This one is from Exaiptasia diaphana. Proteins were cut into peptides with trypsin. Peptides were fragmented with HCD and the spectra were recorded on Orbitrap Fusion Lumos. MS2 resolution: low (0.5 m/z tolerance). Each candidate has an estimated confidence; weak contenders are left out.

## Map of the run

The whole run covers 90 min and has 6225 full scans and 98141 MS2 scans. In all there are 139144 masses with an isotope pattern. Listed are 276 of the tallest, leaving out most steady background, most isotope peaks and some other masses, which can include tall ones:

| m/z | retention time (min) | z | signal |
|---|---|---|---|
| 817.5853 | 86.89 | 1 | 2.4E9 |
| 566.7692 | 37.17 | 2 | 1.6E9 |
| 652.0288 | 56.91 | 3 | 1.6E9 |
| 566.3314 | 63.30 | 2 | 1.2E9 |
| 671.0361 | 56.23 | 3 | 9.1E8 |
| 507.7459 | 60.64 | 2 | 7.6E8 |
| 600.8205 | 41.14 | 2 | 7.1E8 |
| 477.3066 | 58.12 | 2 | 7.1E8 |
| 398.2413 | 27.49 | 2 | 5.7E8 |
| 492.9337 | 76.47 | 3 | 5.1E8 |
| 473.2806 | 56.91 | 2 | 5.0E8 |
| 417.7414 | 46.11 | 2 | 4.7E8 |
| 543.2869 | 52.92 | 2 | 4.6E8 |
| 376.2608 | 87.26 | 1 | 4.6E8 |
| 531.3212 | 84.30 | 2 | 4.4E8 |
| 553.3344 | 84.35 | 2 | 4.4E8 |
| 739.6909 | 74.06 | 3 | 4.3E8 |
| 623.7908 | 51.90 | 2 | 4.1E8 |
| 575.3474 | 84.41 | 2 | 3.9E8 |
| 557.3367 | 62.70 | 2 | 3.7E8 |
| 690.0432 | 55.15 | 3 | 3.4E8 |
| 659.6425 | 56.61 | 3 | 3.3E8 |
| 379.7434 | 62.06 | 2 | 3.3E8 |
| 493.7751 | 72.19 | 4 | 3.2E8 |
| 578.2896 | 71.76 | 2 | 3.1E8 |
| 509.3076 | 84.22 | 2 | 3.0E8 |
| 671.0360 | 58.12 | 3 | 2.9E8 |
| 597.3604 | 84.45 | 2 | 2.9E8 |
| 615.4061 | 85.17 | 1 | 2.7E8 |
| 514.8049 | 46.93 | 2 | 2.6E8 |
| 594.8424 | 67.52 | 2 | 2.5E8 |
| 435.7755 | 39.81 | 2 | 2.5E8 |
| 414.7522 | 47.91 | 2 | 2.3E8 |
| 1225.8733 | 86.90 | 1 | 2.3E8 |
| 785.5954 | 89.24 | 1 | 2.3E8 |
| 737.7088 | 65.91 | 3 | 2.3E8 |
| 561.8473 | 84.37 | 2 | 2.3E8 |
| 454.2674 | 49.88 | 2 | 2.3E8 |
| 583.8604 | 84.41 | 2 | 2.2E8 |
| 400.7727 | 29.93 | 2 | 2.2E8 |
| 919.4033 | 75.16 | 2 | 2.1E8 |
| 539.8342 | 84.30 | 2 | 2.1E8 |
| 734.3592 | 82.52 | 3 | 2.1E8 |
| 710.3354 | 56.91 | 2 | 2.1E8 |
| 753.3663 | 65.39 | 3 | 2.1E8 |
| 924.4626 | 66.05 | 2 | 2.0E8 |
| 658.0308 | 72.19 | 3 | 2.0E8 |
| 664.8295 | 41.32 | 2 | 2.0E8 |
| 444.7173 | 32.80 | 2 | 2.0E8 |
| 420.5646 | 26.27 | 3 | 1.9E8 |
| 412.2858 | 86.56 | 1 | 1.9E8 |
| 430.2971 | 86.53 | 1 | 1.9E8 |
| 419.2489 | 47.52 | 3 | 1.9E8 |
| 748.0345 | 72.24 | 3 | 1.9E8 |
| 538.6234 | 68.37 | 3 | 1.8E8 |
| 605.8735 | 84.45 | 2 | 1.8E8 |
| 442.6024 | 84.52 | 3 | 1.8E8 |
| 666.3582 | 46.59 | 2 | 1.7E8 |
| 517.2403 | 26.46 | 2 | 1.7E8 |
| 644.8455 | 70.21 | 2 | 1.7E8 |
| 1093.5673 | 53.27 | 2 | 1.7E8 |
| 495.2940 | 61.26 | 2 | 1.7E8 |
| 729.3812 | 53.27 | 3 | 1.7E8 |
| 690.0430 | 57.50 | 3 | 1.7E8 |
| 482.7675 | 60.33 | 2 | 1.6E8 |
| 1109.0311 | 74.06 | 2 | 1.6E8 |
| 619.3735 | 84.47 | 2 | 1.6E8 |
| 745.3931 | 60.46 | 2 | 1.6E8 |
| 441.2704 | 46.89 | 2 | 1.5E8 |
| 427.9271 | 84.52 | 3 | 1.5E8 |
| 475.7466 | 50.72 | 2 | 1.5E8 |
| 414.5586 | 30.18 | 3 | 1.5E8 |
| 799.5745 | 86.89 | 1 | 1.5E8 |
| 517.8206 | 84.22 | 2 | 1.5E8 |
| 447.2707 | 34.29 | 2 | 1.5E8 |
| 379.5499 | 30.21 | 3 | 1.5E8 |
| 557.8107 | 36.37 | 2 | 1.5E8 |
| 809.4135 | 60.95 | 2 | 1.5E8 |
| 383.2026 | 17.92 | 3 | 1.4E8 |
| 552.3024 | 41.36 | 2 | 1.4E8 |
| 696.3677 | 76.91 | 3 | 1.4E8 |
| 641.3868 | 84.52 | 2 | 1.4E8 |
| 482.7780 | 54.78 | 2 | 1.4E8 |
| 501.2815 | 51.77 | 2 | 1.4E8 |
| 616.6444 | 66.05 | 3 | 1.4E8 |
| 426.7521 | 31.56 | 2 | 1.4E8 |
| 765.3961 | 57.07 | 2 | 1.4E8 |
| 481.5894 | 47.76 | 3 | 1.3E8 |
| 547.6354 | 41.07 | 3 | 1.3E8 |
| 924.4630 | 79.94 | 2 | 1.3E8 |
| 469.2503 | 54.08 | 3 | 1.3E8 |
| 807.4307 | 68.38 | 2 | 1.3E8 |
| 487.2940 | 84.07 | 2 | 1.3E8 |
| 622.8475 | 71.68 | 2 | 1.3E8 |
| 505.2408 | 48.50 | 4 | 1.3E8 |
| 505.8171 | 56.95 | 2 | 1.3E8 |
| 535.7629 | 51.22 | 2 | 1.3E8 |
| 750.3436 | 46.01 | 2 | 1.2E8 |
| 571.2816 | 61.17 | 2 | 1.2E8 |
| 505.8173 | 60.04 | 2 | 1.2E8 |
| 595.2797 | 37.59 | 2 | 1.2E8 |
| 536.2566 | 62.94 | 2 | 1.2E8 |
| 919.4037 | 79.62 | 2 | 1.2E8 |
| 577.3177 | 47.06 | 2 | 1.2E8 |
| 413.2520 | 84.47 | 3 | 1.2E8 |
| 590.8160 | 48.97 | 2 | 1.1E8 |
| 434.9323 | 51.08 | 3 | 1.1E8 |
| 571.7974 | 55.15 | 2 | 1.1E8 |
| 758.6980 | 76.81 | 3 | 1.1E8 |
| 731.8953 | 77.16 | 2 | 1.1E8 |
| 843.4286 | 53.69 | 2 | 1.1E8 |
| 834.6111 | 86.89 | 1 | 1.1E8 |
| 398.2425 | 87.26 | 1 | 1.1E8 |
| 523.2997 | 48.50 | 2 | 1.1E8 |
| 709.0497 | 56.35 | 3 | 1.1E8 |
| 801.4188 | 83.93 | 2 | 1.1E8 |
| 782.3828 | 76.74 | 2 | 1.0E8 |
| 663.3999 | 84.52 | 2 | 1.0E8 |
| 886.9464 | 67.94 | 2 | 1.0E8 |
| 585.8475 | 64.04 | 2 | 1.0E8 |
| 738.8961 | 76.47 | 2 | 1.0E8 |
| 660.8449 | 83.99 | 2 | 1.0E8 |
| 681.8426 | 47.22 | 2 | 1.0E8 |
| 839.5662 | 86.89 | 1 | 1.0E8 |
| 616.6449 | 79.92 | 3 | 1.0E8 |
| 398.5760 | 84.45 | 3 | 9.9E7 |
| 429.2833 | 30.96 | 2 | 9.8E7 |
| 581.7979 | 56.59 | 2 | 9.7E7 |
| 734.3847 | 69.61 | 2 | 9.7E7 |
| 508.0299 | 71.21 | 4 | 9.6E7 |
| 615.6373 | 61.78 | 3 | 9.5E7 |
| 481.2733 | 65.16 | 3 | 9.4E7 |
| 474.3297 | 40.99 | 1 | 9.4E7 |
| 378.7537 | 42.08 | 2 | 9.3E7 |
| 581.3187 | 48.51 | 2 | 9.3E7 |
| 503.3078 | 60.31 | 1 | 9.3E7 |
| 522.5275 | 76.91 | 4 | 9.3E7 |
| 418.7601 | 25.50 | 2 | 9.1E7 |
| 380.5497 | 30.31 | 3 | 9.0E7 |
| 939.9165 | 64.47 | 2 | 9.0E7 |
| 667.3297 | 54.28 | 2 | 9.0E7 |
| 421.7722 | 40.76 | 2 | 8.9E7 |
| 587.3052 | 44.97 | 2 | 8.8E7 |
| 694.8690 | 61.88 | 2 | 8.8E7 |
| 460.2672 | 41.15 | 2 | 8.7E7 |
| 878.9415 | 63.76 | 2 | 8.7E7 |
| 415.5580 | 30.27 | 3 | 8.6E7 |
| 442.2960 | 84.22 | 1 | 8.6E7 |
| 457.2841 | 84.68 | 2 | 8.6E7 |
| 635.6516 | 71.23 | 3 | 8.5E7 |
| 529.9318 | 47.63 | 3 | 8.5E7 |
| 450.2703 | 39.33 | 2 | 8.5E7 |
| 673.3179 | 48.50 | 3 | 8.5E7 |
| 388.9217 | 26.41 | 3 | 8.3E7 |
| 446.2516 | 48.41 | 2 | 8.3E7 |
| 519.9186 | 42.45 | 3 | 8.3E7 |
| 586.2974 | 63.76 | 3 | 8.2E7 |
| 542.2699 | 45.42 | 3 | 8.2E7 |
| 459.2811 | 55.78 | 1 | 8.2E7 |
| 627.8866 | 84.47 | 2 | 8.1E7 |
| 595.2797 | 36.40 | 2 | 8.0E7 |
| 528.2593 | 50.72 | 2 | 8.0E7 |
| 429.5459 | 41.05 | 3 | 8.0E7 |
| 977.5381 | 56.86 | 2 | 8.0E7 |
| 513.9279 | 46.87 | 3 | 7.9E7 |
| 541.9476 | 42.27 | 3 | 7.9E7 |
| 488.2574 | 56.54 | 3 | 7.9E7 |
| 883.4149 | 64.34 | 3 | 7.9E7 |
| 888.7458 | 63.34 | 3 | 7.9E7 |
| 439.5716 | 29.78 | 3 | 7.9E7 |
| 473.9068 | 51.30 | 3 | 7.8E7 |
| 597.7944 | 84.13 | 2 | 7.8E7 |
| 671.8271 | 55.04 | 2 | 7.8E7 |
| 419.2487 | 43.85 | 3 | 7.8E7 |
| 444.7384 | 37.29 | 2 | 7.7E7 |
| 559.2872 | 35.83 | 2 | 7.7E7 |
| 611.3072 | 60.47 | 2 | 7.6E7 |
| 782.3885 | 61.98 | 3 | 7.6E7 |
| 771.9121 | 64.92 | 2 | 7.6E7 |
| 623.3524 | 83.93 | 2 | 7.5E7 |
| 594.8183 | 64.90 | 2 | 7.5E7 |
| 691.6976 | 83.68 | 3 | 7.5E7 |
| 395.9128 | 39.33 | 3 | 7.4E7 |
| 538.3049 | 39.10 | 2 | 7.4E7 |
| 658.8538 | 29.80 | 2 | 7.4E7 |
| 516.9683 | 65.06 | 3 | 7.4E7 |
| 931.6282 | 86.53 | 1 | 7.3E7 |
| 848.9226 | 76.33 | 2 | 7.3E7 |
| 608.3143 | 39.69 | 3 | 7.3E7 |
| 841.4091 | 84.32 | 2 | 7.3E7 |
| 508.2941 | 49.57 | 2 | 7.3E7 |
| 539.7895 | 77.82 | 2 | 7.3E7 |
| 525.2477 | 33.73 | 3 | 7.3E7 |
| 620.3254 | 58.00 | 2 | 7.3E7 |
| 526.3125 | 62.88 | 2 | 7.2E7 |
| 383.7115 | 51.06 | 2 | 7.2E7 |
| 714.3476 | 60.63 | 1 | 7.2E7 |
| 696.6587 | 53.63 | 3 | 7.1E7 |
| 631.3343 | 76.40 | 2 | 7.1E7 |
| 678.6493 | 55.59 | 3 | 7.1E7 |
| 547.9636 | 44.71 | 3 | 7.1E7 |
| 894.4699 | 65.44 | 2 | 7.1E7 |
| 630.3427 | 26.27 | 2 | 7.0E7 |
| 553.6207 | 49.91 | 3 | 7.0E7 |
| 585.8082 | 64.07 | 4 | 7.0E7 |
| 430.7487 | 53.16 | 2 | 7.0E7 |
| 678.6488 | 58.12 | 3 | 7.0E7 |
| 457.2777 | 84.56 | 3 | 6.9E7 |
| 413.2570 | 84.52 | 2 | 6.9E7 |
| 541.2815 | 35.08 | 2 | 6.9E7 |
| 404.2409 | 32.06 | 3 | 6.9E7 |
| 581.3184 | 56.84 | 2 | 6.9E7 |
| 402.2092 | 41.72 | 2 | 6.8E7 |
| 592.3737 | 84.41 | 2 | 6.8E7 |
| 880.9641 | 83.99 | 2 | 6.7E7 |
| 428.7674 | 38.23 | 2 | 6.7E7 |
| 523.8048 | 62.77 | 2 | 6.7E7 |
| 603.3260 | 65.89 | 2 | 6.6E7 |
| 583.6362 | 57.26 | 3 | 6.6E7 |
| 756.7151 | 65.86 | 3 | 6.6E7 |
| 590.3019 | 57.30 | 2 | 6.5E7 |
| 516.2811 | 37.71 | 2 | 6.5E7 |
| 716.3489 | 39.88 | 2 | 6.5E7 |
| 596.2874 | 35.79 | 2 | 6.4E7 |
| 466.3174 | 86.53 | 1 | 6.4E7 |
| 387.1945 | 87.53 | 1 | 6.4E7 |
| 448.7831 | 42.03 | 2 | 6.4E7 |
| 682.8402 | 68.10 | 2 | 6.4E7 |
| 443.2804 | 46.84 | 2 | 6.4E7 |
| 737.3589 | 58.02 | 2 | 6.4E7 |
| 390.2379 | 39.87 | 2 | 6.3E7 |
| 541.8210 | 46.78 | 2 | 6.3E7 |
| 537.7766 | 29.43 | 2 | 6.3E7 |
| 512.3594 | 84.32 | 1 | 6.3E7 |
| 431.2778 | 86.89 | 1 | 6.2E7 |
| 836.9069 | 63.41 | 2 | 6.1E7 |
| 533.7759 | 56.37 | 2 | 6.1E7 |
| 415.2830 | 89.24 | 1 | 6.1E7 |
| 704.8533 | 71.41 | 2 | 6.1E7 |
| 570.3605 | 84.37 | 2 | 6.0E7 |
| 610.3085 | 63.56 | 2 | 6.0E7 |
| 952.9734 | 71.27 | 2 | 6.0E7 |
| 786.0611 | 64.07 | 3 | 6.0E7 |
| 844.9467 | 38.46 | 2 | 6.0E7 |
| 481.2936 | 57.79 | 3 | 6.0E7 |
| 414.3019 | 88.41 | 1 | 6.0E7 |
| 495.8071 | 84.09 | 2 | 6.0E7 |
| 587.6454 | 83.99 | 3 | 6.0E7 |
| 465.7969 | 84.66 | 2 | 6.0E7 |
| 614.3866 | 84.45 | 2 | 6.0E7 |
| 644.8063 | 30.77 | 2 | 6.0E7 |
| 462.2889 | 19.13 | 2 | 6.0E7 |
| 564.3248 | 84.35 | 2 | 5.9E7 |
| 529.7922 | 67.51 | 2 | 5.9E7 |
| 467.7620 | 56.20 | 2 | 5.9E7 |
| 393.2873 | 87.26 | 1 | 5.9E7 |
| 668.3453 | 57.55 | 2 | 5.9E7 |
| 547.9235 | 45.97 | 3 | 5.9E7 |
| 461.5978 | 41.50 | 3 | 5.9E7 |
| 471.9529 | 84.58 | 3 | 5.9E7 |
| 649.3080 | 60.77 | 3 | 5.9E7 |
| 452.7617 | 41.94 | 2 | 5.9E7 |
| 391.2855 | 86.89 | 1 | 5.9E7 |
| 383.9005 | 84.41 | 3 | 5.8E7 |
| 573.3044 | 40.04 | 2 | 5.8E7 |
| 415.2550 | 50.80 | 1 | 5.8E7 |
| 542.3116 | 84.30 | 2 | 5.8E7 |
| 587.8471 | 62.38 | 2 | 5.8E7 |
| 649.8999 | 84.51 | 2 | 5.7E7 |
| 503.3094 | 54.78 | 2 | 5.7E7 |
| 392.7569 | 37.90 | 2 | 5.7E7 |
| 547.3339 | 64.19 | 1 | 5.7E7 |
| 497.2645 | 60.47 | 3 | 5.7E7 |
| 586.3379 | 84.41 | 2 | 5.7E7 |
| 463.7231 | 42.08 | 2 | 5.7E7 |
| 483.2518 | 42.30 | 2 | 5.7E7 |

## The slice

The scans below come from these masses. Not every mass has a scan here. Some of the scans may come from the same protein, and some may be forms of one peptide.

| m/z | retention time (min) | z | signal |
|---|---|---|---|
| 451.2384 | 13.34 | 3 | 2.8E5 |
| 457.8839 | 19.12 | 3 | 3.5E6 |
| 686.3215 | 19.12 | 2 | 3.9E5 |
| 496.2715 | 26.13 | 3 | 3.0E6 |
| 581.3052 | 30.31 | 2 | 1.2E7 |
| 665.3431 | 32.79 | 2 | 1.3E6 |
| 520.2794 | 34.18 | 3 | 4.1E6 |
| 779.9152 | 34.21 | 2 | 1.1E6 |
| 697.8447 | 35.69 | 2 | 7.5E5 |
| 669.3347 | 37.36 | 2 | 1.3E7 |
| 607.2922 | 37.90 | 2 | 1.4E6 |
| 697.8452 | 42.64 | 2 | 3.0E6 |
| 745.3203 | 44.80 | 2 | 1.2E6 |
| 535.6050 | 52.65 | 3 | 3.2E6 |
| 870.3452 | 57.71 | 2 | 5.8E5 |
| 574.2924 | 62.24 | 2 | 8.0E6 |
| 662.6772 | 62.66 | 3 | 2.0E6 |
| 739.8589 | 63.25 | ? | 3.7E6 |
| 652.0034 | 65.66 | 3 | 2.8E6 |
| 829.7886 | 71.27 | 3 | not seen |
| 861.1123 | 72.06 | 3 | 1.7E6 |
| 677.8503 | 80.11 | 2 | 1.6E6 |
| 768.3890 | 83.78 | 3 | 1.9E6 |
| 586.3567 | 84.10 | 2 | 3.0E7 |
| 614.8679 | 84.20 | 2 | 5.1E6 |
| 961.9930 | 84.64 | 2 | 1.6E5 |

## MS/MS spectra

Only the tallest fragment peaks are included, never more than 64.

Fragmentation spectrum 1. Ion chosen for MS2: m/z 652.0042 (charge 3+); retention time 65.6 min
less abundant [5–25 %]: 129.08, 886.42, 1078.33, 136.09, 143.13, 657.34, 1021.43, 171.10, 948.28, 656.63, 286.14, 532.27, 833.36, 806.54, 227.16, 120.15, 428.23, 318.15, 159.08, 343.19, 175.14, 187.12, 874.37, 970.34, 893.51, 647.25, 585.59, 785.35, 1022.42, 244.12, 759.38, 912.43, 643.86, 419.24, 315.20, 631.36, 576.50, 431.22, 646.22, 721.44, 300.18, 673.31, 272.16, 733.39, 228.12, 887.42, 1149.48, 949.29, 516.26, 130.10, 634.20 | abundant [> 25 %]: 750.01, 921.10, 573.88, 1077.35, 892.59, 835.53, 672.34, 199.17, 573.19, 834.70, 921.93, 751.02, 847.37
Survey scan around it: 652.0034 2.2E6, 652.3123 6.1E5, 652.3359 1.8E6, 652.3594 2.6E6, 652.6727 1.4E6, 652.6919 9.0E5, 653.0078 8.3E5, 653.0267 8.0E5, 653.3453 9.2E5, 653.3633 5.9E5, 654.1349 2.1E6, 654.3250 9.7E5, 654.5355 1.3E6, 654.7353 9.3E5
Fragment matches:
ion	m/z
y(4)	318.15
y(5) +L	431.22
y(6) +T	532.27
y(7) +V	631.36
y(8) +K	759.38
y(9) +D	874.37
y(10) +F	1021.43
y(11) +Q	1149.48
y(12)++ +Y	657.34
y(13)++ +E	721.44
y(14)++ +G	750.01
y(15)++ +L	806.54
y(17)++ +DG	892.59
y(18)++ +G	921.10
b(2) +LG	171.10
b(3) +D	286.14
b(4) +G	343.19
b(16)++	847.37
y(1)-H2O	129.08
y(2)-NH3	187.12
y(3)-NH3	244.12
y(4)-H2O	300.18
a(2)	143.13
precursor-H2O+++	646.22
Imm-F	120.15
Imm-Y	136.09
y(10) isotope	1022.42
Possible peptides:
- LGDGLGEYQFDKVTLGGGK: 0.99
Source protein: Ferritin (A0A913XQE5)

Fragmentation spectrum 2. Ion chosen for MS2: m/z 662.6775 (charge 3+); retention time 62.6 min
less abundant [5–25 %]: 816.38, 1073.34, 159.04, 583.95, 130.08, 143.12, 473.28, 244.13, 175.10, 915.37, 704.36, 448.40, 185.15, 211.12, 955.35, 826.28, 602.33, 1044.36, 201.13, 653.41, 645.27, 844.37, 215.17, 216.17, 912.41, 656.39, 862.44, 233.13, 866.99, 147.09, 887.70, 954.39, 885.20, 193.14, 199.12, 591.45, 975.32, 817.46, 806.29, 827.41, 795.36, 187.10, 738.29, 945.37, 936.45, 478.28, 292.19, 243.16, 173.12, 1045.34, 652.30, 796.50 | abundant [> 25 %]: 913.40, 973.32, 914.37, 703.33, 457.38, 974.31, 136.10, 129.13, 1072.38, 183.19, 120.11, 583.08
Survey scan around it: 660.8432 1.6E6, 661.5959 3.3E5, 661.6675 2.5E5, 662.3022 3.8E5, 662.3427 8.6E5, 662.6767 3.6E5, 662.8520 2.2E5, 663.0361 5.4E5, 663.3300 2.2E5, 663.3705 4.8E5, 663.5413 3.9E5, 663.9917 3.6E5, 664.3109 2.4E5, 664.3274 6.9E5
Fragment matches:
ion	m/z
y(1) +R	175.10
y(4) +GQL	473.28
y(5) +E	602.33
y(6) +T	703.33
y(7) +L	816.38
y(8) +P	913.40
y(8)++	457.38
b(7)	844.37
b(8) +E	973.32
b(9) +V	1072.38
b(7)-H2O	826.28
b(8)-H2O++	478.28
Imm-W	159.04
y(6) isotope	704.36
y(7) isotope	817.46
y(8) isotope	914.37
b(8) isotope	974.31
b(9) isotope	1073.34
Possible peptides:
- ERPSWTSEVPLTEGQLR via the M+1 peak: 0.99
Source protein: Ubiquitin-like domain-containing protein (A0A913XP77)

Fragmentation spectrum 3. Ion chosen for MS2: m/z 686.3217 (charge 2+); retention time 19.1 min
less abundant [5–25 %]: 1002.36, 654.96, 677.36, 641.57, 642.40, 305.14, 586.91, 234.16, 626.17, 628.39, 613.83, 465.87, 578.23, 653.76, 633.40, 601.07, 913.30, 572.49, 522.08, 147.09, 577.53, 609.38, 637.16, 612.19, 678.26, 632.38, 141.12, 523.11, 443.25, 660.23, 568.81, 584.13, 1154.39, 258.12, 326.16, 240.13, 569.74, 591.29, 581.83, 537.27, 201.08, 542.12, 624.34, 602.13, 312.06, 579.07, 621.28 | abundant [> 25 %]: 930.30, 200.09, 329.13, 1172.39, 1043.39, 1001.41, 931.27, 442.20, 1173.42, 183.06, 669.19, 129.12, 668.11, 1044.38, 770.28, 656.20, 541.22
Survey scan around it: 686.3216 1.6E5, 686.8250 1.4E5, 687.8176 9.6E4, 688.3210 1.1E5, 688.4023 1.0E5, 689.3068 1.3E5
Fragment matches:
ion	m/z
y(1) +K	147.09
y(2) +S	234.16
y(3) +A	305.14
y(4) +H	442.20
y(5) +V	541.22
y(6) +D	656.20
y(7) +N	770.28
y(8) +C[Carbamidomethyl]	930.30
y(9) +I	1043.39
y(10) +E	1172.39
y(10)++	586.91
b(2) +AQ	200.09
b(3) +E	329.13
b(5) +IC[Carbamidomethyl]	602.13
y(10)-H2O	1154.39
b(2)-NH3	183.06
b(3)-NH3	312.06
b(5)-H2O	584.13
b(8)-NH3 or y(8)-NH3	913.30
precursor-H2O++	677.36
y(4) isotope	443.25
y(8) isotope	931.27
y(9) isotope	1044.38
y(10) isotope	1173.42
Possible peptides:
- AQEIC[Carbamidomethyl]NDVHASK: 0.99
Source protein: 14-3-3 domain-containing protein (A0A913XG26)

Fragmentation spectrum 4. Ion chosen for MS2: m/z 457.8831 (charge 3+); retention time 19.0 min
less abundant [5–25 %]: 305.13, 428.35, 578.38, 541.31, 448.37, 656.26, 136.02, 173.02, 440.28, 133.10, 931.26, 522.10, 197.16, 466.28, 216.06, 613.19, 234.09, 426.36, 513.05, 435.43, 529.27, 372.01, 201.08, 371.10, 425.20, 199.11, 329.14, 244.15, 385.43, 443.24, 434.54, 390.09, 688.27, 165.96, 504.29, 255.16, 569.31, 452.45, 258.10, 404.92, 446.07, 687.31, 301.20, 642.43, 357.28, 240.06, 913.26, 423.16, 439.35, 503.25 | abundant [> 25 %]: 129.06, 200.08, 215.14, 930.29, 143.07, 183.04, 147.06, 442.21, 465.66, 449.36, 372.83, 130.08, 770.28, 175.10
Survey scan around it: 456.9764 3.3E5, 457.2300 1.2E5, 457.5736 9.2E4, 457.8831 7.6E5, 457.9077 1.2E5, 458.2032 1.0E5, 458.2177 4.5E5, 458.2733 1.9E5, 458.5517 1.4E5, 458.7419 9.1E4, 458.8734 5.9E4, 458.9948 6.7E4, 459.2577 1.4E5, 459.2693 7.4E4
The same neutral mass as scan 3, in a different charge state and at about the same time. Recurring here: that scan's b(2), b(3), y(1), y(2), y(3), y(5), y(6) and y(7).
Fragment matches:
ion	m/z
y(1) +K	147.06
y(2) +S	234.09
y(3) +A	305.13
y(5) +VH	541.31
y(6) +D	656.26
y(7) +N	770.28
b(2) +AQ	200.08
b(3) +E	329.14
b(11)++	613.19
y(1)-H2O	129.06
b(2)-NH3	183.04
b(4)-NH3 or y(4)-NH3	425.20
y(4) or b(4)	442.21
y(8)++ or b(8)++	465.66
y(8) or b(8)	930.29
Possible peptides:
- AQEIC[Carbamidomethyl]NDVHASK: 0.99
Source protein: 14-3-3 domain-containing protein (A0A913XG26)

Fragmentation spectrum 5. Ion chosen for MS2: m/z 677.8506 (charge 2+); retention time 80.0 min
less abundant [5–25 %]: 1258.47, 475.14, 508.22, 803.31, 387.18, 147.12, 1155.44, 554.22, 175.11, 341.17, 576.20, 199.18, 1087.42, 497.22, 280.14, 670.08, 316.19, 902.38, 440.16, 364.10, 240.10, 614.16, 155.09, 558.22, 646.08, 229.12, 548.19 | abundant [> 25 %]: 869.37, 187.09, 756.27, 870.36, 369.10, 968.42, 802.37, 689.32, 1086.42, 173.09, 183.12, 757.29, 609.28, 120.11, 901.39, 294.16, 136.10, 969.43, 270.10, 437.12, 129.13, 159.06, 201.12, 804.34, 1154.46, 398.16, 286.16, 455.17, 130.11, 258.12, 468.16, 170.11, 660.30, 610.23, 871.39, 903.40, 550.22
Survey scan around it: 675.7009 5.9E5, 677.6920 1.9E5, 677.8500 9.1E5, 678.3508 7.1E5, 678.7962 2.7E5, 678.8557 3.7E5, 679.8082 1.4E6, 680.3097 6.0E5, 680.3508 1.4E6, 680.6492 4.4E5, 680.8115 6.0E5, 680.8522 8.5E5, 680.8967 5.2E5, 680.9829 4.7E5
Fragment matches:
ion	m/z
y(1) +K	147.12
y(2) +F	294.16
y(4) +DV	508.22
y(5) +T	609.28
y(6) +F	756.27
y(7) +L	869.37
y(8) +V	968.42
y(10) +GE	1154.46
b(2) +EA	201.12
b(3) +G	258.12
b(4) +E	387.18
b(3)-H2O	240.10
b(4)-H2O	369.10
b(5)-H2O	468.16
a(2)	173.09
Imm-F	120.11
y(6) isotope	757.29
y(7) isotope	870.36
y(8) isotope	969.43
y(10) isotope	1155.44
Possible peptides:
- EAGEVLFTDVFK: 0.99
Source protein: RRM domain-containing protein (A0A913X1Y6)

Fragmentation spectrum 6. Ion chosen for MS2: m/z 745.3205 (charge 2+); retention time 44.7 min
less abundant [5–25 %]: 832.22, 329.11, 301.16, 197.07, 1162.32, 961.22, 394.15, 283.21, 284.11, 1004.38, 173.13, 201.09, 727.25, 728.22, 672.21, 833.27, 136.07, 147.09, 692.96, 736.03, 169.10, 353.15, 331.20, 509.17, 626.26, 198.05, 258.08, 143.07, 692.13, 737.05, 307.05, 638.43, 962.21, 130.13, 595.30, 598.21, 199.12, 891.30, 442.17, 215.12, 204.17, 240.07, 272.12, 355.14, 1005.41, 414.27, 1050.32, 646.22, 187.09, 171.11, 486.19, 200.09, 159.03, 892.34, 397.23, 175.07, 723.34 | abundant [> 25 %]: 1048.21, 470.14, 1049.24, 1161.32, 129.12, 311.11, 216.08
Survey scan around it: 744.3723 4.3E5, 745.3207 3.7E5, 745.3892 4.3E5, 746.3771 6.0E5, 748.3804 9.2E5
Fragment matches:
ion	m/z
y(1) +K	147.09
y(2) +C[Carbamidomethyl]	307.05
y(3) +S	394.15
y(4) +D	509.17
y(5) +Y	672.21
y(6) +C[Carbamidomethyl]	832.22
y(7) +E	961.22
y(8) +S	1048.21
y(9) +I	1161.32
b(3) +GAS	216.08
b(4) +L	329.11
b(5) +I	442.17
b(4)-H2O	311.11
a(4)	301.16
a(5)	414.27
b(2) or y(1)-H2O	129.12
Imm-Y	136.07
y(6) isotope	833.27
y(7) isotope	962.21
y(8) isotope	1049.24
y(9) isotope	1162.32
Possible peptides:
- GASLISEC[Carbamidomethyl]YDSC[Carbamidomethyl]K: 0.99
Source protein: Uncharacterized protein (A0A913X4C3)

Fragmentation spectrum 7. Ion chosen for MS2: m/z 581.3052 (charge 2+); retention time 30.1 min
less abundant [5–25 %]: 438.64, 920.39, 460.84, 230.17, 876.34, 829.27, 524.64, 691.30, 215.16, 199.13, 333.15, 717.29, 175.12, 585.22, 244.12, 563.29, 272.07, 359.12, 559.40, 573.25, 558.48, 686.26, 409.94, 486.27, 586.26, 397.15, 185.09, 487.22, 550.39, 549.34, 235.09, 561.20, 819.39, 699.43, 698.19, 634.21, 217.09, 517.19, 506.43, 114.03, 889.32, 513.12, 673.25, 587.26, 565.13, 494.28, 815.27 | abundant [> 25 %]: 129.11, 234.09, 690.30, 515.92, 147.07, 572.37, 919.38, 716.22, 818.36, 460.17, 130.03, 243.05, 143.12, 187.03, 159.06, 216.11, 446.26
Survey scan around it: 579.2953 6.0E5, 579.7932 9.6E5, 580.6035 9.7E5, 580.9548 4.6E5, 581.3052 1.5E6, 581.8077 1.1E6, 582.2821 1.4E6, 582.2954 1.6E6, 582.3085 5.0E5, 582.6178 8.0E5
Fragment matches:
ion	m/z
y(1) +K	147.07
y(2) +S	234.09
y(3) +V	333.15
y(4) +L	446.26
y(5) +D	561.20
y(6) +E	690.30
y(7) +K	818.36
y(8) +T	919.38
y(8)++	460.17
b(1) +[Acetyl]-A	114.03
b(2) +E	243.05
b(6)	716.22
b(7) +L	829.27
y(1)-H2O	129.11
y(2)-H2O	216.11
y(6)-NH3	673.25
b(6)-H2O	698.19
precursor-H2O++	572.37
y(6) isotope	691.30
b(6) isotope	717.29
y(7) isotope	819.39
y(8) isotope	920.39
Possible peptides:
- [Acetyl]-AETKEDLVSK: 0.99
Source protein: 14-3-3 domain-containing protein (A0A913XG26)

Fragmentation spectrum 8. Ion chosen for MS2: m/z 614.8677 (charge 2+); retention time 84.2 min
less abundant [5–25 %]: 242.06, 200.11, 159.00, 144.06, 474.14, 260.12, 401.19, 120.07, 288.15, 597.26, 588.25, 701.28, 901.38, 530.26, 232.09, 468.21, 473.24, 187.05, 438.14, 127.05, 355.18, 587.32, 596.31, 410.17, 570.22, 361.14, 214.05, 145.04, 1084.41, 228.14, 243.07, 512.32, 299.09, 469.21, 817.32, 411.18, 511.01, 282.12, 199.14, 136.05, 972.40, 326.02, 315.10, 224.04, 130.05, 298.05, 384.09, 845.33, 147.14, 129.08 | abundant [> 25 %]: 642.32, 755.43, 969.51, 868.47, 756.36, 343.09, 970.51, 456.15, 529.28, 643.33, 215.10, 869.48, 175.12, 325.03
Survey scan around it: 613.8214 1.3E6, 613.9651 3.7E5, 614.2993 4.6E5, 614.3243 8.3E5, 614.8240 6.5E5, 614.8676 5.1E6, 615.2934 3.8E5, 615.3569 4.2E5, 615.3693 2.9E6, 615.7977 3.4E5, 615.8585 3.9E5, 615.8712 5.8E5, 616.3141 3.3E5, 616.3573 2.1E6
Fragment matches:
ion	m/z
y(1) +R	175.12
y(2) +L	288.15
y(3) +L	401.19
y(4) +Q	529.28
y(5) +L	642.32
y(6) +I	755.43
y(7) +L	868.47
y(8) +T	969.51
b(2) +[Carbamidomethyl]-DS	260.12
b(3) +T	361.14
b(4) +L	474.14
b(5) +I	587.32
b(2)-H2O	242.06
b(3)-H2O	343.09
b(4)-H2O	456.15
a(2)	232.09
y(4) isotope	530.26
y(5) isotope	643.33
y(6) isotope	756.36
y(7) isotope	869.48
y(8) isotope	970.51
Possible peptides:
- [Carbamidomethyl]-DSTLILQLLR: 0.50
- D[Carbamidomethyl]STLILQLLR: 0.25
- something unlisted: 0.25
Source protein: 14-3-3 domain-containing protein (A0A913XG26), if the peptide is right

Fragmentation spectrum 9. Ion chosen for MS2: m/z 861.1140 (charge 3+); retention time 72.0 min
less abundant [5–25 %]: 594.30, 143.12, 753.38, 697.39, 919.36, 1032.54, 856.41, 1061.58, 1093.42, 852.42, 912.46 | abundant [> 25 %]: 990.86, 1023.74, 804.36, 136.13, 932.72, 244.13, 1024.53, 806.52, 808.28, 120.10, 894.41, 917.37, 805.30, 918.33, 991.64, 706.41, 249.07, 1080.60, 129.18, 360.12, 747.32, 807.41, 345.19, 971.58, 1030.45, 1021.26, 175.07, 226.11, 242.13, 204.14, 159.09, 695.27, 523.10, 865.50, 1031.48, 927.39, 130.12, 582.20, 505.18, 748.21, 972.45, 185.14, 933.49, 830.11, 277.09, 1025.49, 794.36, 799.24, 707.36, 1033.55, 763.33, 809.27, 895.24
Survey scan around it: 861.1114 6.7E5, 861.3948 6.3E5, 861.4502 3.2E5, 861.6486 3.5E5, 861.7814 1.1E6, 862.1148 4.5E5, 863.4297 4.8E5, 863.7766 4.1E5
Fragment matches:
ion	m/z
y(2) +PK	244.13
y(3) +T	345.19
y(7)	747.32
y(8) +G	804.36
y(9) +L	917.37
y(10) +L	1030.45
y(15)++	806.52
y(18)++ +SQD	971.58
y(19)++ +V	1021.26
b(2) +EF	277.09
y(2)-H2O	226.11
b(3)-H2O	360.12
b(4)-H2O	523.10
a(2)	249.07
Imm-F	120.10
Imm-Y	136.13
y(8) isotope	805.30
y(10) isotope	1031.48
Possible peptides:
- EFTYVSQDPKDQLLLGPAYATPK: 0.90
Source protein: acetyl-CoA C-acyltransferase (A0A913Y547)

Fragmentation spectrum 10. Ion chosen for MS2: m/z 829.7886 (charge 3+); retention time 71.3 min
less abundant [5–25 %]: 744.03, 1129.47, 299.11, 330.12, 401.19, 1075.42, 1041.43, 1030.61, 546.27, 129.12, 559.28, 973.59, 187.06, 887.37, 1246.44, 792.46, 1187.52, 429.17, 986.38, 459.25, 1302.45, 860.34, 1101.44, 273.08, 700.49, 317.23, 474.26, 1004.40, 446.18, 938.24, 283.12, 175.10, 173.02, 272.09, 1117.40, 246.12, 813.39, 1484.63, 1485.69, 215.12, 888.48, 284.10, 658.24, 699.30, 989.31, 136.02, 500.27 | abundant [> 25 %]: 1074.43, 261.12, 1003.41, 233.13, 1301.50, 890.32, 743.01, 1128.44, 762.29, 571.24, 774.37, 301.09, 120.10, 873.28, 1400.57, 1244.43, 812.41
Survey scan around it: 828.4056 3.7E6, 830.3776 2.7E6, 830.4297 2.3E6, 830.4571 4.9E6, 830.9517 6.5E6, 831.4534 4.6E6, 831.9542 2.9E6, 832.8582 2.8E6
Fragment matches:
ion	m/z
y(1) +R	175.10
y(3)++ +GI	173.02
y(4) +N	459.25
y(7) +TVD	774.37
y(8) +I	887.37
y(9) +V	986.38
y(10) +D	1101.44
y(14)	1484.63
y(14)++	743.01
y(16)+++ +QV	571.24
y(17)++ +Y	938.24
y(18)++ +A	973.59
y(22)++	1187.52
b(2) +LT	215.12
b(3) +D	330.12
b(4) +V	429.17
b(9)	1003.41
a(2)	187.06
a(4)	401.19
Imm-Y	136.02
b(9) isotope	1004.40
y(14) isotope	1485.69
Possible peptides:
- LTDVLAYQVPGKTDVITVDNGIR: 0.99
Source protein: acetyl-CoA C-acyltransferase (A0A913Y547)

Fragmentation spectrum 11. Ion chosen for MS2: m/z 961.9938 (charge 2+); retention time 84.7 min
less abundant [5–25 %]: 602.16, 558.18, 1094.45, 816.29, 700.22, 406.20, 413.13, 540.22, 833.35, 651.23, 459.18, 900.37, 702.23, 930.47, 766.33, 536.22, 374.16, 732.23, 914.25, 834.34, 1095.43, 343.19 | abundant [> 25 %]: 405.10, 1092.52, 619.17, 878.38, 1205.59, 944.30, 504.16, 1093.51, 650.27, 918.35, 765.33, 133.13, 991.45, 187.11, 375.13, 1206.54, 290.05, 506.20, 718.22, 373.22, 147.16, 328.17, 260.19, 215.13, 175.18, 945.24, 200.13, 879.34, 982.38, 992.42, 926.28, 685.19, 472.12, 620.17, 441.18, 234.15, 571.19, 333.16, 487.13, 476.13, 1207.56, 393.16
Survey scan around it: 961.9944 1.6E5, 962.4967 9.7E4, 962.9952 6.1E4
Fragment matches:
ion	m/z
y(1) +K	147.16
y(2) +I	260.19
y(3) +L	373.22
y(4) +Y	536.22
y(5) +N	650.27
y(6) +D	765.33
y(7) +L	878.38
y(8) +L	991.45
y(9) +T	1092.52
y(10) +L	1205.59
b(2) +DV	215.13
b(3) +C[Carbamidomethyl]	375.13
b(4) +E	504.16
b(5) +D	619.17
b(6) +V	718.22
b(6)-H2O	700.22
b(8)-H2O	914.25
a(2)	187.11
a(4)	476.13
b(5) isotope	620.17
y(5) isotope	651.23
y(6) isotope	766.33
y(7) isotope	879.34
y(8) isotope	992.42
y(9) isotope	1093.51
y(10) isotope	1206.54
Possible peptides:
- DVC[Carbamidomethyl]EDVLTLLDNYLIK: 0.99
Source protein: 14-3-3 domain-containing protein (A0A913XG26)

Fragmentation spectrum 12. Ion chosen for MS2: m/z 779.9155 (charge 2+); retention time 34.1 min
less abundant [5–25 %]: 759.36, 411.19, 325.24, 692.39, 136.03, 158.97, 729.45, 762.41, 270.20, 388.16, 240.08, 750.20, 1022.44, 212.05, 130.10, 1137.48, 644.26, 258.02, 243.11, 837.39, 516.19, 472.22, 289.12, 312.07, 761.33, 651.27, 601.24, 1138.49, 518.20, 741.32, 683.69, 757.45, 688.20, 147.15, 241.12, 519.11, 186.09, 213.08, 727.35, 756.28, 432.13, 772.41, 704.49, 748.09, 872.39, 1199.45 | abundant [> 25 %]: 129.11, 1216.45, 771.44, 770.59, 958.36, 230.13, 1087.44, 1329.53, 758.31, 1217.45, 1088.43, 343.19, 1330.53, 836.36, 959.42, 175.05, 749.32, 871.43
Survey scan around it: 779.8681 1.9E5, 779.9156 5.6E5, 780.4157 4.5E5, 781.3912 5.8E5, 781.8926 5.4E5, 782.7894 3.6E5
Fragment matches:
ion	m/z
y(1) +R	175.05
y(2) +N	289.12
y(3) +V	388.16
y(4) +Q	516.19
y(5) +Q	644.26
y(6) +N	758.31
y(7) +I	871.43
y(8) +S	958.36
y(9) +E	1087.44
y(10) +E	1216.45
y(11) +L	1329.53
y(12)++ +K	729.45
b(2) +TK	230.13
b(3) +L	343.19
b(4) +E	472.22
b(5) +E	601.24
b(6) +S	688.20
y(6)-NH3	741.32
y(10)-NH3	1199.45
b(2)-H2O	212.05
b(3)-H2O	325.24
precursor-H2O++	770.59
y(6) isotope	759.36
y(7) isotope	872.39
y(8) isotope	959.42
y(9) isotope	1088.43
y(10) isotope	1217.45
y(11) isotope	1330.53
Possible peptides:
- TKLEESINQQVNR: 0.99
Source protein: Ferritin (A0A913XQE5)

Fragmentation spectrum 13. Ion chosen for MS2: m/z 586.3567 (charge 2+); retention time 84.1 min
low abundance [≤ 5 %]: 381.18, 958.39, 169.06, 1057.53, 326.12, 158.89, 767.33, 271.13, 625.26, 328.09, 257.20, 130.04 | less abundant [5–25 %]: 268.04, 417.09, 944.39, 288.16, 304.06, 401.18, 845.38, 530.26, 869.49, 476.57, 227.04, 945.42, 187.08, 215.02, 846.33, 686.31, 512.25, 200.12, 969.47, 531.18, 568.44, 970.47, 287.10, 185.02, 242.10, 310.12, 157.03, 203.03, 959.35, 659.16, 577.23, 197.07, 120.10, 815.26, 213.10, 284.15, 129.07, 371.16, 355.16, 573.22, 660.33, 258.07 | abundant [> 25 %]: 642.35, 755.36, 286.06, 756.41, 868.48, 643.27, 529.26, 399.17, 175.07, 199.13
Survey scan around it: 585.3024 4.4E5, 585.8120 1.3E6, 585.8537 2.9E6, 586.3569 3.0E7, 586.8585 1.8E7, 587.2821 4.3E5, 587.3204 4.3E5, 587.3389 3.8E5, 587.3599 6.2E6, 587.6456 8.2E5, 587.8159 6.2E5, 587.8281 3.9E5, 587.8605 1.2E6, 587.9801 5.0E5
Fragment matches:
ion	m/z
y(1) +R	175.07
y(2) +L	288.16
y(3) +L	401.18
y(4) +Q	529.26
y(5) +L	642.35
y(6) +I	755.36
y(7) +L	868.48
y(8) +T	969.47
b(2) +DS	203.03
b(3) +T	304.06
b(4) +L	417.09
y(1)-H2O	157.03
y(2)-NH3	271.13
b(2)-H2O	185.02
b(3)-H2O	286.06
b(4)-H2O	399.17
b(5)-H2O or y(4)-NH3	512.25
precursor-H2O++	577.23
y(6) isotope	756.41
y(7) isotope	869.49
Possible peptides:
- DSTLILQLLR: 0.99
Source protein: 14-3-3 domain-containing protein (A0A913XG26)

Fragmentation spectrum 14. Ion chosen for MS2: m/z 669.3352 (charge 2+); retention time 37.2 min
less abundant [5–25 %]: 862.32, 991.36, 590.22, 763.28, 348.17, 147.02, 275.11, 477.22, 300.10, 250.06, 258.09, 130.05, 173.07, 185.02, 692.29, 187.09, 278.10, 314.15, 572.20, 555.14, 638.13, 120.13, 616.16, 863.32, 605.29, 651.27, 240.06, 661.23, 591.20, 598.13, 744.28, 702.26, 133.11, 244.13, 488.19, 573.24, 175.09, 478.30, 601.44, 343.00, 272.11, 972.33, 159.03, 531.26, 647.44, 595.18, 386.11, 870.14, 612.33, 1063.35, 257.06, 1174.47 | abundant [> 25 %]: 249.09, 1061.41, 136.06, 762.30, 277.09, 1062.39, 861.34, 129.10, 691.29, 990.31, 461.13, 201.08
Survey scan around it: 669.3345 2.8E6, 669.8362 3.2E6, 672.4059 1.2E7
Fragment matches:
ion	m/z
y(1) +K	147.02
y(2) +Q	275.11
y(4) +GE	461.13
y(5) +E	590.22
y(6) +T	691.29
y(7) +A	762.30
y(8) +V	861.34
y(9) +E	990.31
y(10) +A	1061.41
y(10)++	531.26
b(2) +YL	277.09
b(3) +A	348.17
b(4) +E	477.22
b(6) +VA	647.44
y(1)-H2O	129.10
y(2)-H2O	257.06
y(2)-NH3	258.09
y(3)-H2O	386.11
y(5)-H2O	572.20
y(7)-H2O	744.28
y(9)-H2O	972.33
a(2)	249.09
precursor-NH3++	661.23
y(5) isotope	591.20
y(6) isotope	692.29
y(7) isotope	763.28
y(8) isotope	862.32
y(9) isotope	991.36
y(10) isotope	1062.39
Possible peptides:
- YLAEVATEGEQK: 0.99
Source protein: 14-3-3 domain-containing protein (A0A913XG26)

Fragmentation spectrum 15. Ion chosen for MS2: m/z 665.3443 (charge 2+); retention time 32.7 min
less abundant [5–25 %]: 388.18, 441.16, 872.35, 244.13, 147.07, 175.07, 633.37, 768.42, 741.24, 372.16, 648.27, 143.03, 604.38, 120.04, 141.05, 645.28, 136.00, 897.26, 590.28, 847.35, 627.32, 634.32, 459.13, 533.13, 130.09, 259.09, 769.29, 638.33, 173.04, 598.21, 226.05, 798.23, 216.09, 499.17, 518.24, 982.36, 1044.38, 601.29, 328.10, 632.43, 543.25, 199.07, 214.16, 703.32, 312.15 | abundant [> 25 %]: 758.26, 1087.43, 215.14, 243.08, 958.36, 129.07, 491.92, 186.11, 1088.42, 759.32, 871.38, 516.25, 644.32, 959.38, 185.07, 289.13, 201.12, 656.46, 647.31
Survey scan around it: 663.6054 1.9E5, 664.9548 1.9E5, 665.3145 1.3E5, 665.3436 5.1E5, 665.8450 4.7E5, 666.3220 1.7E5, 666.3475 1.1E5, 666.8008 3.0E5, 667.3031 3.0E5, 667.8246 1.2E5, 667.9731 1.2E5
Relative to scan 12, the neutral mass is about 229.14 Da lighter. Shared peaks include that scan's y(2), y(3), y(4), y(5), y(6), y(7), y(8) and y(9). Moved by the same mass: that scan's b(4) to 243.08 (b(2) here), b(5) to 372.16 (b(3) here), b(6) to 459.13 (b(4) here).
Fragment matches:
ion	m/z
y(1) +R	175.07
y(2) +N	289.13
y(3) +V	388.18
y(4) +Q	516.25
y(5) +Q	644.32
y(6) +N	758.26
y(7) +I	871.38
y(8) +S	958.36
y(9) +E	1087.43
b(2) +LE	243.08
b(3) +E	372.16
b(4) +S	459.13
y(4)-NH3	499.17
y(5)-NH3	627.32
b(4)-H2O	441.16
a(2)	215.14
precursor-H2O++	656.46
y(5) isotope	645.28
y(6) isotope	759.32
y(7) isotope	872.35
y(8) isotope	959.38
y(9) isotope	1088.42
Possible peptides:
- LEESINQQVNR: 0.99
Source protein: Ferritin (A0A913XQE5)

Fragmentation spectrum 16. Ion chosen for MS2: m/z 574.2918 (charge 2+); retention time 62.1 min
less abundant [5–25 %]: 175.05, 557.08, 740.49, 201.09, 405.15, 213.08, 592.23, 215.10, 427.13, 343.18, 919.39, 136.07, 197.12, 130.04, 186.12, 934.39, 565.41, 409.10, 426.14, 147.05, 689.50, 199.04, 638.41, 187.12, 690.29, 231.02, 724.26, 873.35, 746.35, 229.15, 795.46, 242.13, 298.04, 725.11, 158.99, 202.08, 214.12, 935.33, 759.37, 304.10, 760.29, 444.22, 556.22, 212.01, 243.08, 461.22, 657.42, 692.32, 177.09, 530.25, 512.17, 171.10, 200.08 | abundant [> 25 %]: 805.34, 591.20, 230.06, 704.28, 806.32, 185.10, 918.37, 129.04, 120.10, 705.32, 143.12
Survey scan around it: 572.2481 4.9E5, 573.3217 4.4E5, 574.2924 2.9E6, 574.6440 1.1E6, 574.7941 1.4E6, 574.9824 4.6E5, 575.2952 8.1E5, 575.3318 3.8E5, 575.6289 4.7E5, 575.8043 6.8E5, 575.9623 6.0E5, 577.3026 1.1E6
Fragment matches:
ion	m/z
y(1) +R	175.05
y(2) +E	304.10
y(3) +T	405.15
y(4) +W	591.20
y(5) +L	704.28
y(6) +T	805.34
y(7) +L	918.37
b(2) +DN	230.06
b(3) +L	343.18
b(4) +T	444.22
b(2)-H2O	212.01
b(4)-H2O	426.14
b(4)-NH3	427.13
precursor-H2O++	565.41
Imm-W	158.99
y(4) isotope	592.23
y(5) isotope	705.32
y(6) isotope	806.32
y(7) isotope	919.39
Possible peptides:
- DNLTLWTER: 0.99
Source protein: 14-3-3 domain-containing protein (A0A913XG26)

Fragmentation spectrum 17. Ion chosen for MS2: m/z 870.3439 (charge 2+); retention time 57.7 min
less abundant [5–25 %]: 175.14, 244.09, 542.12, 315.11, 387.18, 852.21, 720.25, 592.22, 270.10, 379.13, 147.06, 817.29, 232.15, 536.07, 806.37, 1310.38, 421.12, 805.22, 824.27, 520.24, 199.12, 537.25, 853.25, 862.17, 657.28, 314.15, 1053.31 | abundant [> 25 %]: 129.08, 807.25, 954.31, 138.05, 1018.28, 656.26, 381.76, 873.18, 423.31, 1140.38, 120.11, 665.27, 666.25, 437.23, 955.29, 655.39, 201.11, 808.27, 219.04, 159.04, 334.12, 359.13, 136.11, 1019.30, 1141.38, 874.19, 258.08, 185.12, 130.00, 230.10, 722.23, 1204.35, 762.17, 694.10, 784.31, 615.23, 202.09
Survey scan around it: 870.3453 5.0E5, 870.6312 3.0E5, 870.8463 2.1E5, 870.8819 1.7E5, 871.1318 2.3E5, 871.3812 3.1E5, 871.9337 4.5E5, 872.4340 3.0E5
Fragment matches:
ion	m/z
y(1) +R	175.14
y(2) +G	232.15
y(3) +M[Oxidation]	379.13
y(4) +Y	542.12
y(5) +N	656.26
y(6) +Q	784.31
y(8) +FS	1018.28
y(9) +W	1204.35
b(2) +AM[Oxidation]	219.04
b(3) +D	334.12
b(4) +S	421.12
b(5) +D	536.07
b(6) +W	722.23
b(2)-H2O	201.11
a(6)	694.10
Imm-F	120.11
Imm-Y	136.11
Imm-W	159.04
y(5) isotope	657.28
y(8) isotope	1019.30
Possible peptides:
- AM[Oxidation]DSDWFSQNYM[Oxidation]GR: 0.99
Source protein: acetyl-CoA C-acyltransferase (A0A913Y547)

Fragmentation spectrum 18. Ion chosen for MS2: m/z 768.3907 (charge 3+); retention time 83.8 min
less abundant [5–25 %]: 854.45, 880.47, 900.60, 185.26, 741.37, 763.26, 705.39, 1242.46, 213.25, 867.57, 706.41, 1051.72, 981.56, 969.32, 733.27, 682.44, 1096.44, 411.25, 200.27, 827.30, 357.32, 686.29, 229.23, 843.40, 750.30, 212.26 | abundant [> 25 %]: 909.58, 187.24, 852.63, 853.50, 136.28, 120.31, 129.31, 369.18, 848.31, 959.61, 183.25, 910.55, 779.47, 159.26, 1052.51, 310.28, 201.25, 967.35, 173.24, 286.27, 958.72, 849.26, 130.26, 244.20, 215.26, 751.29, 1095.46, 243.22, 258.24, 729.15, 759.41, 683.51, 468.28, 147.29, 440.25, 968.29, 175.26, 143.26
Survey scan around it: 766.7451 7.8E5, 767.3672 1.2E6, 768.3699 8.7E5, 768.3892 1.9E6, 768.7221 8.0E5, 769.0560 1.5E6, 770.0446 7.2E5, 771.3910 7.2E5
Against scan 5, this peptide measures about 948.46 Da heavier. Recurring here: scan 5's b(2), b(3) and y(1).
Fragment matches:
ion	m/z
y(1) +K	147.29
y(2) +Y	310.28
y(8)	852.63
y(9) +D	967.35
y(13)++	729.15
y(14)++ +T	779.47
y(16)++ +LF	909.58
y(19)++ +GEV	1052.51
b(2) +EA	201.25
b(3) +G	258.24
y(1)-H2O	129.31
y(16)-H2O++	900.60
b(2)-H2O	183.25
b(4)-H2O	369.18
b(5)-H2O	468.28
a(2)	173.24
Imm-F	120.31
Imm-Y	136.28
y(9) isotope	968.29
Possible peptides:
- EAGEVLFTDVFKDGTGVVEYK: 0.99
Source protein: RRM domain-containing protein (A0A913X1Y6)

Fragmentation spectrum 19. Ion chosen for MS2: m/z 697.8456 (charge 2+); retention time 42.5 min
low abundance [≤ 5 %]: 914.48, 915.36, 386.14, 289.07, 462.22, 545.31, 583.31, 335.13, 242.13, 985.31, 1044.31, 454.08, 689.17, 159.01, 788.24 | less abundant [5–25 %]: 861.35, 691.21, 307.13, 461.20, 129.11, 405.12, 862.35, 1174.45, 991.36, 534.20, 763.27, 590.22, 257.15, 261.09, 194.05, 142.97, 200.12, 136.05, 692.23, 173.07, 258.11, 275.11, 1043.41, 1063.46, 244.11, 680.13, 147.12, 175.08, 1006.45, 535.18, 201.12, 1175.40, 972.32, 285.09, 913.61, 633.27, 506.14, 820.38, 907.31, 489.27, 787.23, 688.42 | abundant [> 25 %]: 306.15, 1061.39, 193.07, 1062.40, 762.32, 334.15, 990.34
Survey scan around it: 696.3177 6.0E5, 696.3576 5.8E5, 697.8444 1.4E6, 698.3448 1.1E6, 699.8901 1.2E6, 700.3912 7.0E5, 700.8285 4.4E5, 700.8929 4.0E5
Compared with scan 14, this peptide measures about 57.02 Da heavier. Recurring here: scan 14's y(2), y(4), y(5), y(6), y(7), y(8), y(9) and y(10). Moved by the same mass: that scan's b(2) to 334.15, b(3) to 405.12, b(4) to 534.20.
Fragment matches:
ion	m/z
y(1) +K	147.12
y(2) +Q	275.11
y(4) +GE	461.20
y(5) +E	590.22
y(6) +T	691.21
y(7) +A	762.32
y(8) +V	861.35
y(9) +E	990.34
y(10) +A	1061.39
y(11) +L	1174.45
b(2) +[Carbamidomethyl]-YL	334.15
b(3) +A	405.12
b(4) +E	534.20
b(5) +V	633.27
y(1)-H2O	129.11
y(2)-H2O	257.15
y(3)-H2O	386.14
y(9)-H2O	972.32
y(10)-H2O	1043.41
b(7)-H2O	787.23
a(1)	193.07
a(2)	306.15
a(4)	506.14
Imm-Y	136.05
y(4) isotope	462.22
y(6) isotope	692.23
y(7) isotope	763.27
y(8) isotope	862.35
y(10)-H2O isotope	1044.31
y(10) isotope	1062.40
y(11) isotope	1175.40
Possible peptides:
- [Carbamidomethyl]-YLAEVATEGEQK: 0.80
- something unlisted: 0.20
Source protein: 14-3-3 domain-containing protein (A0A913XG26), if the peptide is right

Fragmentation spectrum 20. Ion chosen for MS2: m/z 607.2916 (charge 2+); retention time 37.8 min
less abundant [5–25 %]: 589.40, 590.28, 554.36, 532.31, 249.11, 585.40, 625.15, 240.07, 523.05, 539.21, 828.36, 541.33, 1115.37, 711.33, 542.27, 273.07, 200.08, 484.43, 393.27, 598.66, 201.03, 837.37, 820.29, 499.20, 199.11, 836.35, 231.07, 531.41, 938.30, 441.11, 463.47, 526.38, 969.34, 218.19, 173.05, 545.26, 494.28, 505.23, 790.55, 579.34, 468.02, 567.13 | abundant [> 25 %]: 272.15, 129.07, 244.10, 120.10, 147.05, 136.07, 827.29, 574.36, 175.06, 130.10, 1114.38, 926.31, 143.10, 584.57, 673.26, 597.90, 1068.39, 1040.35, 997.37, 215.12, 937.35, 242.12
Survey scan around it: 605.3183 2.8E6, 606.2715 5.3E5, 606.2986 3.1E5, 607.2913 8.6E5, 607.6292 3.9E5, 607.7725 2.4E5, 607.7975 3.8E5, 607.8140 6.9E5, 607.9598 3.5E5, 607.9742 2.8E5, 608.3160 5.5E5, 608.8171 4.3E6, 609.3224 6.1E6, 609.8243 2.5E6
Fragment matches:
ion	m/z
y(1) +K	147.05
y(2) +P	244.10
y(5) +SQD	574.36
y(6) +V	673.26
y(7) +Y	836.35
y(8) +T	937.35
y(1)-H2O	129.07
b(7)-H2O	837.37
a(2)	249.11
Imm-F	120.10
Imm-Y	136.07
y(8) isotope	938.30
Possible peptides:
- EFTYVSQDPK: 0.99
Source protein: acetyl-CoA C-acyltransferase (A0A913Y547)

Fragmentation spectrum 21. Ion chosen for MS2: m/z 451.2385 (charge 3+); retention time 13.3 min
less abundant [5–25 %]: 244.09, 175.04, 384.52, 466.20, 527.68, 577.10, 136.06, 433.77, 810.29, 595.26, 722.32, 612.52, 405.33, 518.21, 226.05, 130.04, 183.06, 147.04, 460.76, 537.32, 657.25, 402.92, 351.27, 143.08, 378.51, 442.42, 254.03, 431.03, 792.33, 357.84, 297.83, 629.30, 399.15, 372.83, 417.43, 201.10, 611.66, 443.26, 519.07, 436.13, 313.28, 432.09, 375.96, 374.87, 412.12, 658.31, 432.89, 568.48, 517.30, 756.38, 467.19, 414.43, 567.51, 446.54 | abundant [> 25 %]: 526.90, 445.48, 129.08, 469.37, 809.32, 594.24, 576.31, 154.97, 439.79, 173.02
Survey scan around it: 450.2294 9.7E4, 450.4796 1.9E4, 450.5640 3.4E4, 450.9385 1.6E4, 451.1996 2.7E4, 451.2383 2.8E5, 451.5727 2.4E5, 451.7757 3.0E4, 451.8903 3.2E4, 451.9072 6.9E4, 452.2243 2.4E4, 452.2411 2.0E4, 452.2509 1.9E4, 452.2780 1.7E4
Fragment matches:
ion	m/z
y(1) +R	175.04
y(3) +YK	466.20
y(4) +A	537.32
y(5) +G	594.24
y(6) +Q	722.32
y(7) +S	809.32
y(7)++	405.33
y(8)++ +K	469.37
y(9)++ +D	526.90
b(2) +EA	201.10
y(10)-H2O++	567.51
a(2)	173.02
y(10)++ or y(5)-H2O	576.31
precursor-H2O+++	445.48
Imm-Y	136.06
y(3) isotope	467.19
y(5) isotope	595.26
y(7) isotope	810.29
Possible peptides:
- EAVDKSQGAYKR: 0.99
Source protein: 14-3-3 domain-containing protein (A0A913XG26)

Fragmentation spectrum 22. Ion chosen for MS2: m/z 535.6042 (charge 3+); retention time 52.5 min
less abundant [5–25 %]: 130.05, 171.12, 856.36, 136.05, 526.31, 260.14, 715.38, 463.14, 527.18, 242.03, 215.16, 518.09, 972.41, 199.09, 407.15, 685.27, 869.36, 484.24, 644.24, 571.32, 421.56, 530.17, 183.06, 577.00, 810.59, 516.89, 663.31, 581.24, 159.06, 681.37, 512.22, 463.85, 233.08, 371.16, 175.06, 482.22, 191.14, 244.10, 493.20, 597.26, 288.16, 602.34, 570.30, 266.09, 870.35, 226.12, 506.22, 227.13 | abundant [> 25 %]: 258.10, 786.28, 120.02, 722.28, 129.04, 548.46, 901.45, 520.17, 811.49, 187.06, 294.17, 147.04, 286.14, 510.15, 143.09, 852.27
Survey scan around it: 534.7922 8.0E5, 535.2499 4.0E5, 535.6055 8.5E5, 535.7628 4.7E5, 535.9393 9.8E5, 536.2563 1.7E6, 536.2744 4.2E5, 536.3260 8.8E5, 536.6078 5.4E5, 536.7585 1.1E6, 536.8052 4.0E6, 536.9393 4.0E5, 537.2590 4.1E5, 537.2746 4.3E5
Fragment matches:
ion	m/z
y(1) +K	147.04
y(2) +L	260.14
y(3) +F	407.15
y(7)	869.36
y(9)++ +PE	548.46
y(11)++ +EH	681.37
b(2) +DK	244.10
b(3)++ +E	187.06
b(4) +H	510.15
b(9)++	526.31
y(1)-H2O	129.04
b(2)-H2O	226.12
b(4)-NH3	493.20
Imm-F	120.02
Possible peptides:
- DKEHPESEVFFLK: 0.99
Source protein: 14-3-3 domain-containing protein (A0A913XG26)

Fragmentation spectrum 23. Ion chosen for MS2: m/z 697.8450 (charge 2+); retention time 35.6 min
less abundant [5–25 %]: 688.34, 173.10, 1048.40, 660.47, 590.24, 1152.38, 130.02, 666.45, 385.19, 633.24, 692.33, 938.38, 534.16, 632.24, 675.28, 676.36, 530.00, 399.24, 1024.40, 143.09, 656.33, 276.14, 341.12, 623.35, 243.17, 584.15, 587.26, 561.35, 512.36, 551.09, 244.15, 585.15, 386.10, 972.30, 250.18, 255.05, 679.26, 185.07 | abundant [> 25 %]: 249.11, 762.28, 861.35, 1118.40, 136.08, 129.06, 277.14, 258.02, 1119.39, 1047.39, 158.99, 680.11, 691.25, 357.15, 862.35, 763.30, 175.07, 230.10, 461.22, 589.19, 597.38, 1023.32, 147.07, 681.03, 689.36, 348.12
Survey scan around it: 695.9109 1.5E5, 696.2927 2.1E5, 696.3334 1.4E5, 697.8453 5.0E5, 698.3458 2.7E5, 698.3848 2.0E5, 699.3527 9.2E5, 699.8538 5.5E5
Against scan 14, this peptide measures about 57.02 Da heavier. Recurring here: scan 14's b(2), b(3), y(1), y(4), y(5), y(6), y(7) and y(8). Moved by the same mass: that scan's b(4) to 534.16, y(9) to 1047.39, y(10) to 1118.40.
Fragment matches:
ion	m/z
y(1) +K	147.07
y(4) +GEQ	461.22
y(5) +E	590.24
y(6) +T	691.25
y(7) +A	762.28
y(8) +V	861.35
y(9) +E[Carbamidomethyl]	1047.39
y(10) +A	1118.40
b(2) +YL	277.14
b(3) +A	348.12
b(4) +E[Carbamidomethyl]	534.16
b(5) +V	633.24
y(1)-H2O	129.06
a(2)	249.11
y(6) isotope	692.33
y(7) isotope	763.30
y(8) isotope	862.35
y(9) isotope	1048.40
y(10) isotope	1119.39
Possible peptides:
- YLAE[Carbamidomethyl]VATEGEQK: 0.90
Source protein: 14-3-3 domain-containing protein (A0A913XG26)

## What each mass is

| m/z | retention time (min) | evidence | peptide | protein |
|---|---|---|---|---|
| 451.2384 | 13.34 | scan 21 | EAVDKSQGAYKR | 14-3-3 domain-containing protein (A0A913XG26) |
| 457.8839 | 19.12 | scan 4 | AQEIC[Carbamidomethyl]NDVHASK | 14-3-3 domain-containing protein (A0A913XG26) |
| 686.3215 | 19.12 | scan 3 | AQEIC[Carbamidomethyl]NDVHASK | 14-3-3 domain-containing protein (A0A913XG26) |
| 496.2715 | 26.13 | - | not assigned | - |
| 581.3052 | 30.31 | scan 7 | [Acetyl]-AETKEDLVSK | 14-3-3 domain-containing protein (A0A913XG26) |
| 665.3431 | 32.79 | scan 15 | LEESINQQVNR | Ferritin (A0A913XQE5) |
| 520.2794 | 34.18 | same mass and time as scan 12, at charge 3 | TKLEESINQQVNR | Ferritin (A0A913XQE5) |
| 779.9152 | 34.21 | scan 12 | TKLEESINQQVNR | Ferritin (A0A913XQE5) |
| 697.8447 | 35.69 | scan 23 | YLAE[Carbamidomethyl]VATEGEQK | 14-3-3 domain-containing protein (A0A913XG26) |
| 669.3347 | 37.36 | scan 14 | YLAEVATEGEQK | 14-3-3 domain-containing protein (A0A913XG26) |
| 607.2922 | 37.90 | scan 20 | EFTYVSQDPK | acetyl-CoA C-acyltransferase (A0A913Y547) |
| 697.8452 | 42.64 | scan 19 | [Carbamidomethyl]-YLAEVATEGEQK (uncertain) | 14-3-3 domain-containing protein (A0A913XG26), if the peptide is right |
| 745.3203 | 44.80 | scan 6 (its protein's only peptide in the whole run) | GASLISEC[Carbamidomethyl]YDSC[Carbamidomethyl]K | Uncharacterized protein (A0A913X4C3) (rests on one peptide) |
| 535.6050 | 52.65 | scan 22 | DKEHPESEVFFLK | 14-3-3 domain-containing protein (A0A913XG26) |
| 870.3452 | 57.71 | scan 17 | AM[Oxidation]DSDWFSQNYM[Oxidation]GR | acetyl-CoA C-acyltransferase (A0A913Y547) |
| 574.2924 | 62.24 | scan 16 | DNLTLWTER | 14-3-3 domain-containing protein (A0A913XG26) |
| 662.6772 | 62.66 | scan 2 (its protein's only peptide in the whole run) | ERPSWTSEVPLTEGQLR via the M+1 peak | Ubiquitin-like domain-containing protein (A0A913XP77) (rests on one peptide) |
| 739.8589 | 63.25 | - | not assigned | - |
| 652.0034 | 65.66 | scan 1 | LGDGLGEYQFDKVTLGGGK | Ferritin (A0A913XQE5) |
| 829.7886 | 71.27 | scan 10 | LTDVLAYQVPGKTDVITVDNGIR | acetyl-CoA C-acyltransferase (A0A913Y547) |
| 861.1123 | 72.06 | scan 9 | EFTYVSQDPKDQLLLGPAYATPK | acetyl-CoA C-acyltransferase (A0A913Y547) |
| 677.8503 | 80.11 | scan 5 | EAGEVLFTDVFK | RRM domain-containing protein (A0A913X1Y6) |
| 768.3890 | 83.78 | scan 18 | EAGEVLFTDVFKDGTGVVEYK | RRM domain-containing protein (A0A913X1Y6) |
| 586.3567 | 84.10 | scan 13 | DSTLILQLLR | 14-3-3 domain-containing protein (A0A913XG26) |
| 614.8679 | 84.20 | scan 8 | [Carbamidomethyl]-DSTLILQLLR (only a guess) | 14-3-3 domain-containing protein (A0A913XG26), if the peptide is right |
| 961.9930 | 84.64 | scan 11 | DVC[Carbamidomethyl]EDVLTLLDNYLIK | 14-3-3 domain-containing protein (A0A913XG26) |

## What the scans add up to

- Scans 1, 12 and 15: 3 peptides of Ferritin (A0A913XQE5). These scans cover residues 64-76 and 208-226 of its 226 residues.
- Scans 3, 4, 7, 11, 13, 14, 16, 21, 22 and 23: 8 peptides of 14-3-3 domain-containing protein (A0A913XG26). These scans cover residues 2-11, 93-108, 113-125, 133-168 and 225-243 of its 250 residues. Scans 8 and 19 may belong here too.
- Scans 5 and 18: 2 peptides of RRM domain-containing protein (A0A913X1Y6). These scans cover residues 134-154 of its 253 residues.
- Scans 9, 10, 17 and 20: 4 peptides of acetyl-CoA C-acyltransferase (A0A913Y547). These scans cover residues 262-284, 341-363 and 394-407 of its 476 residues.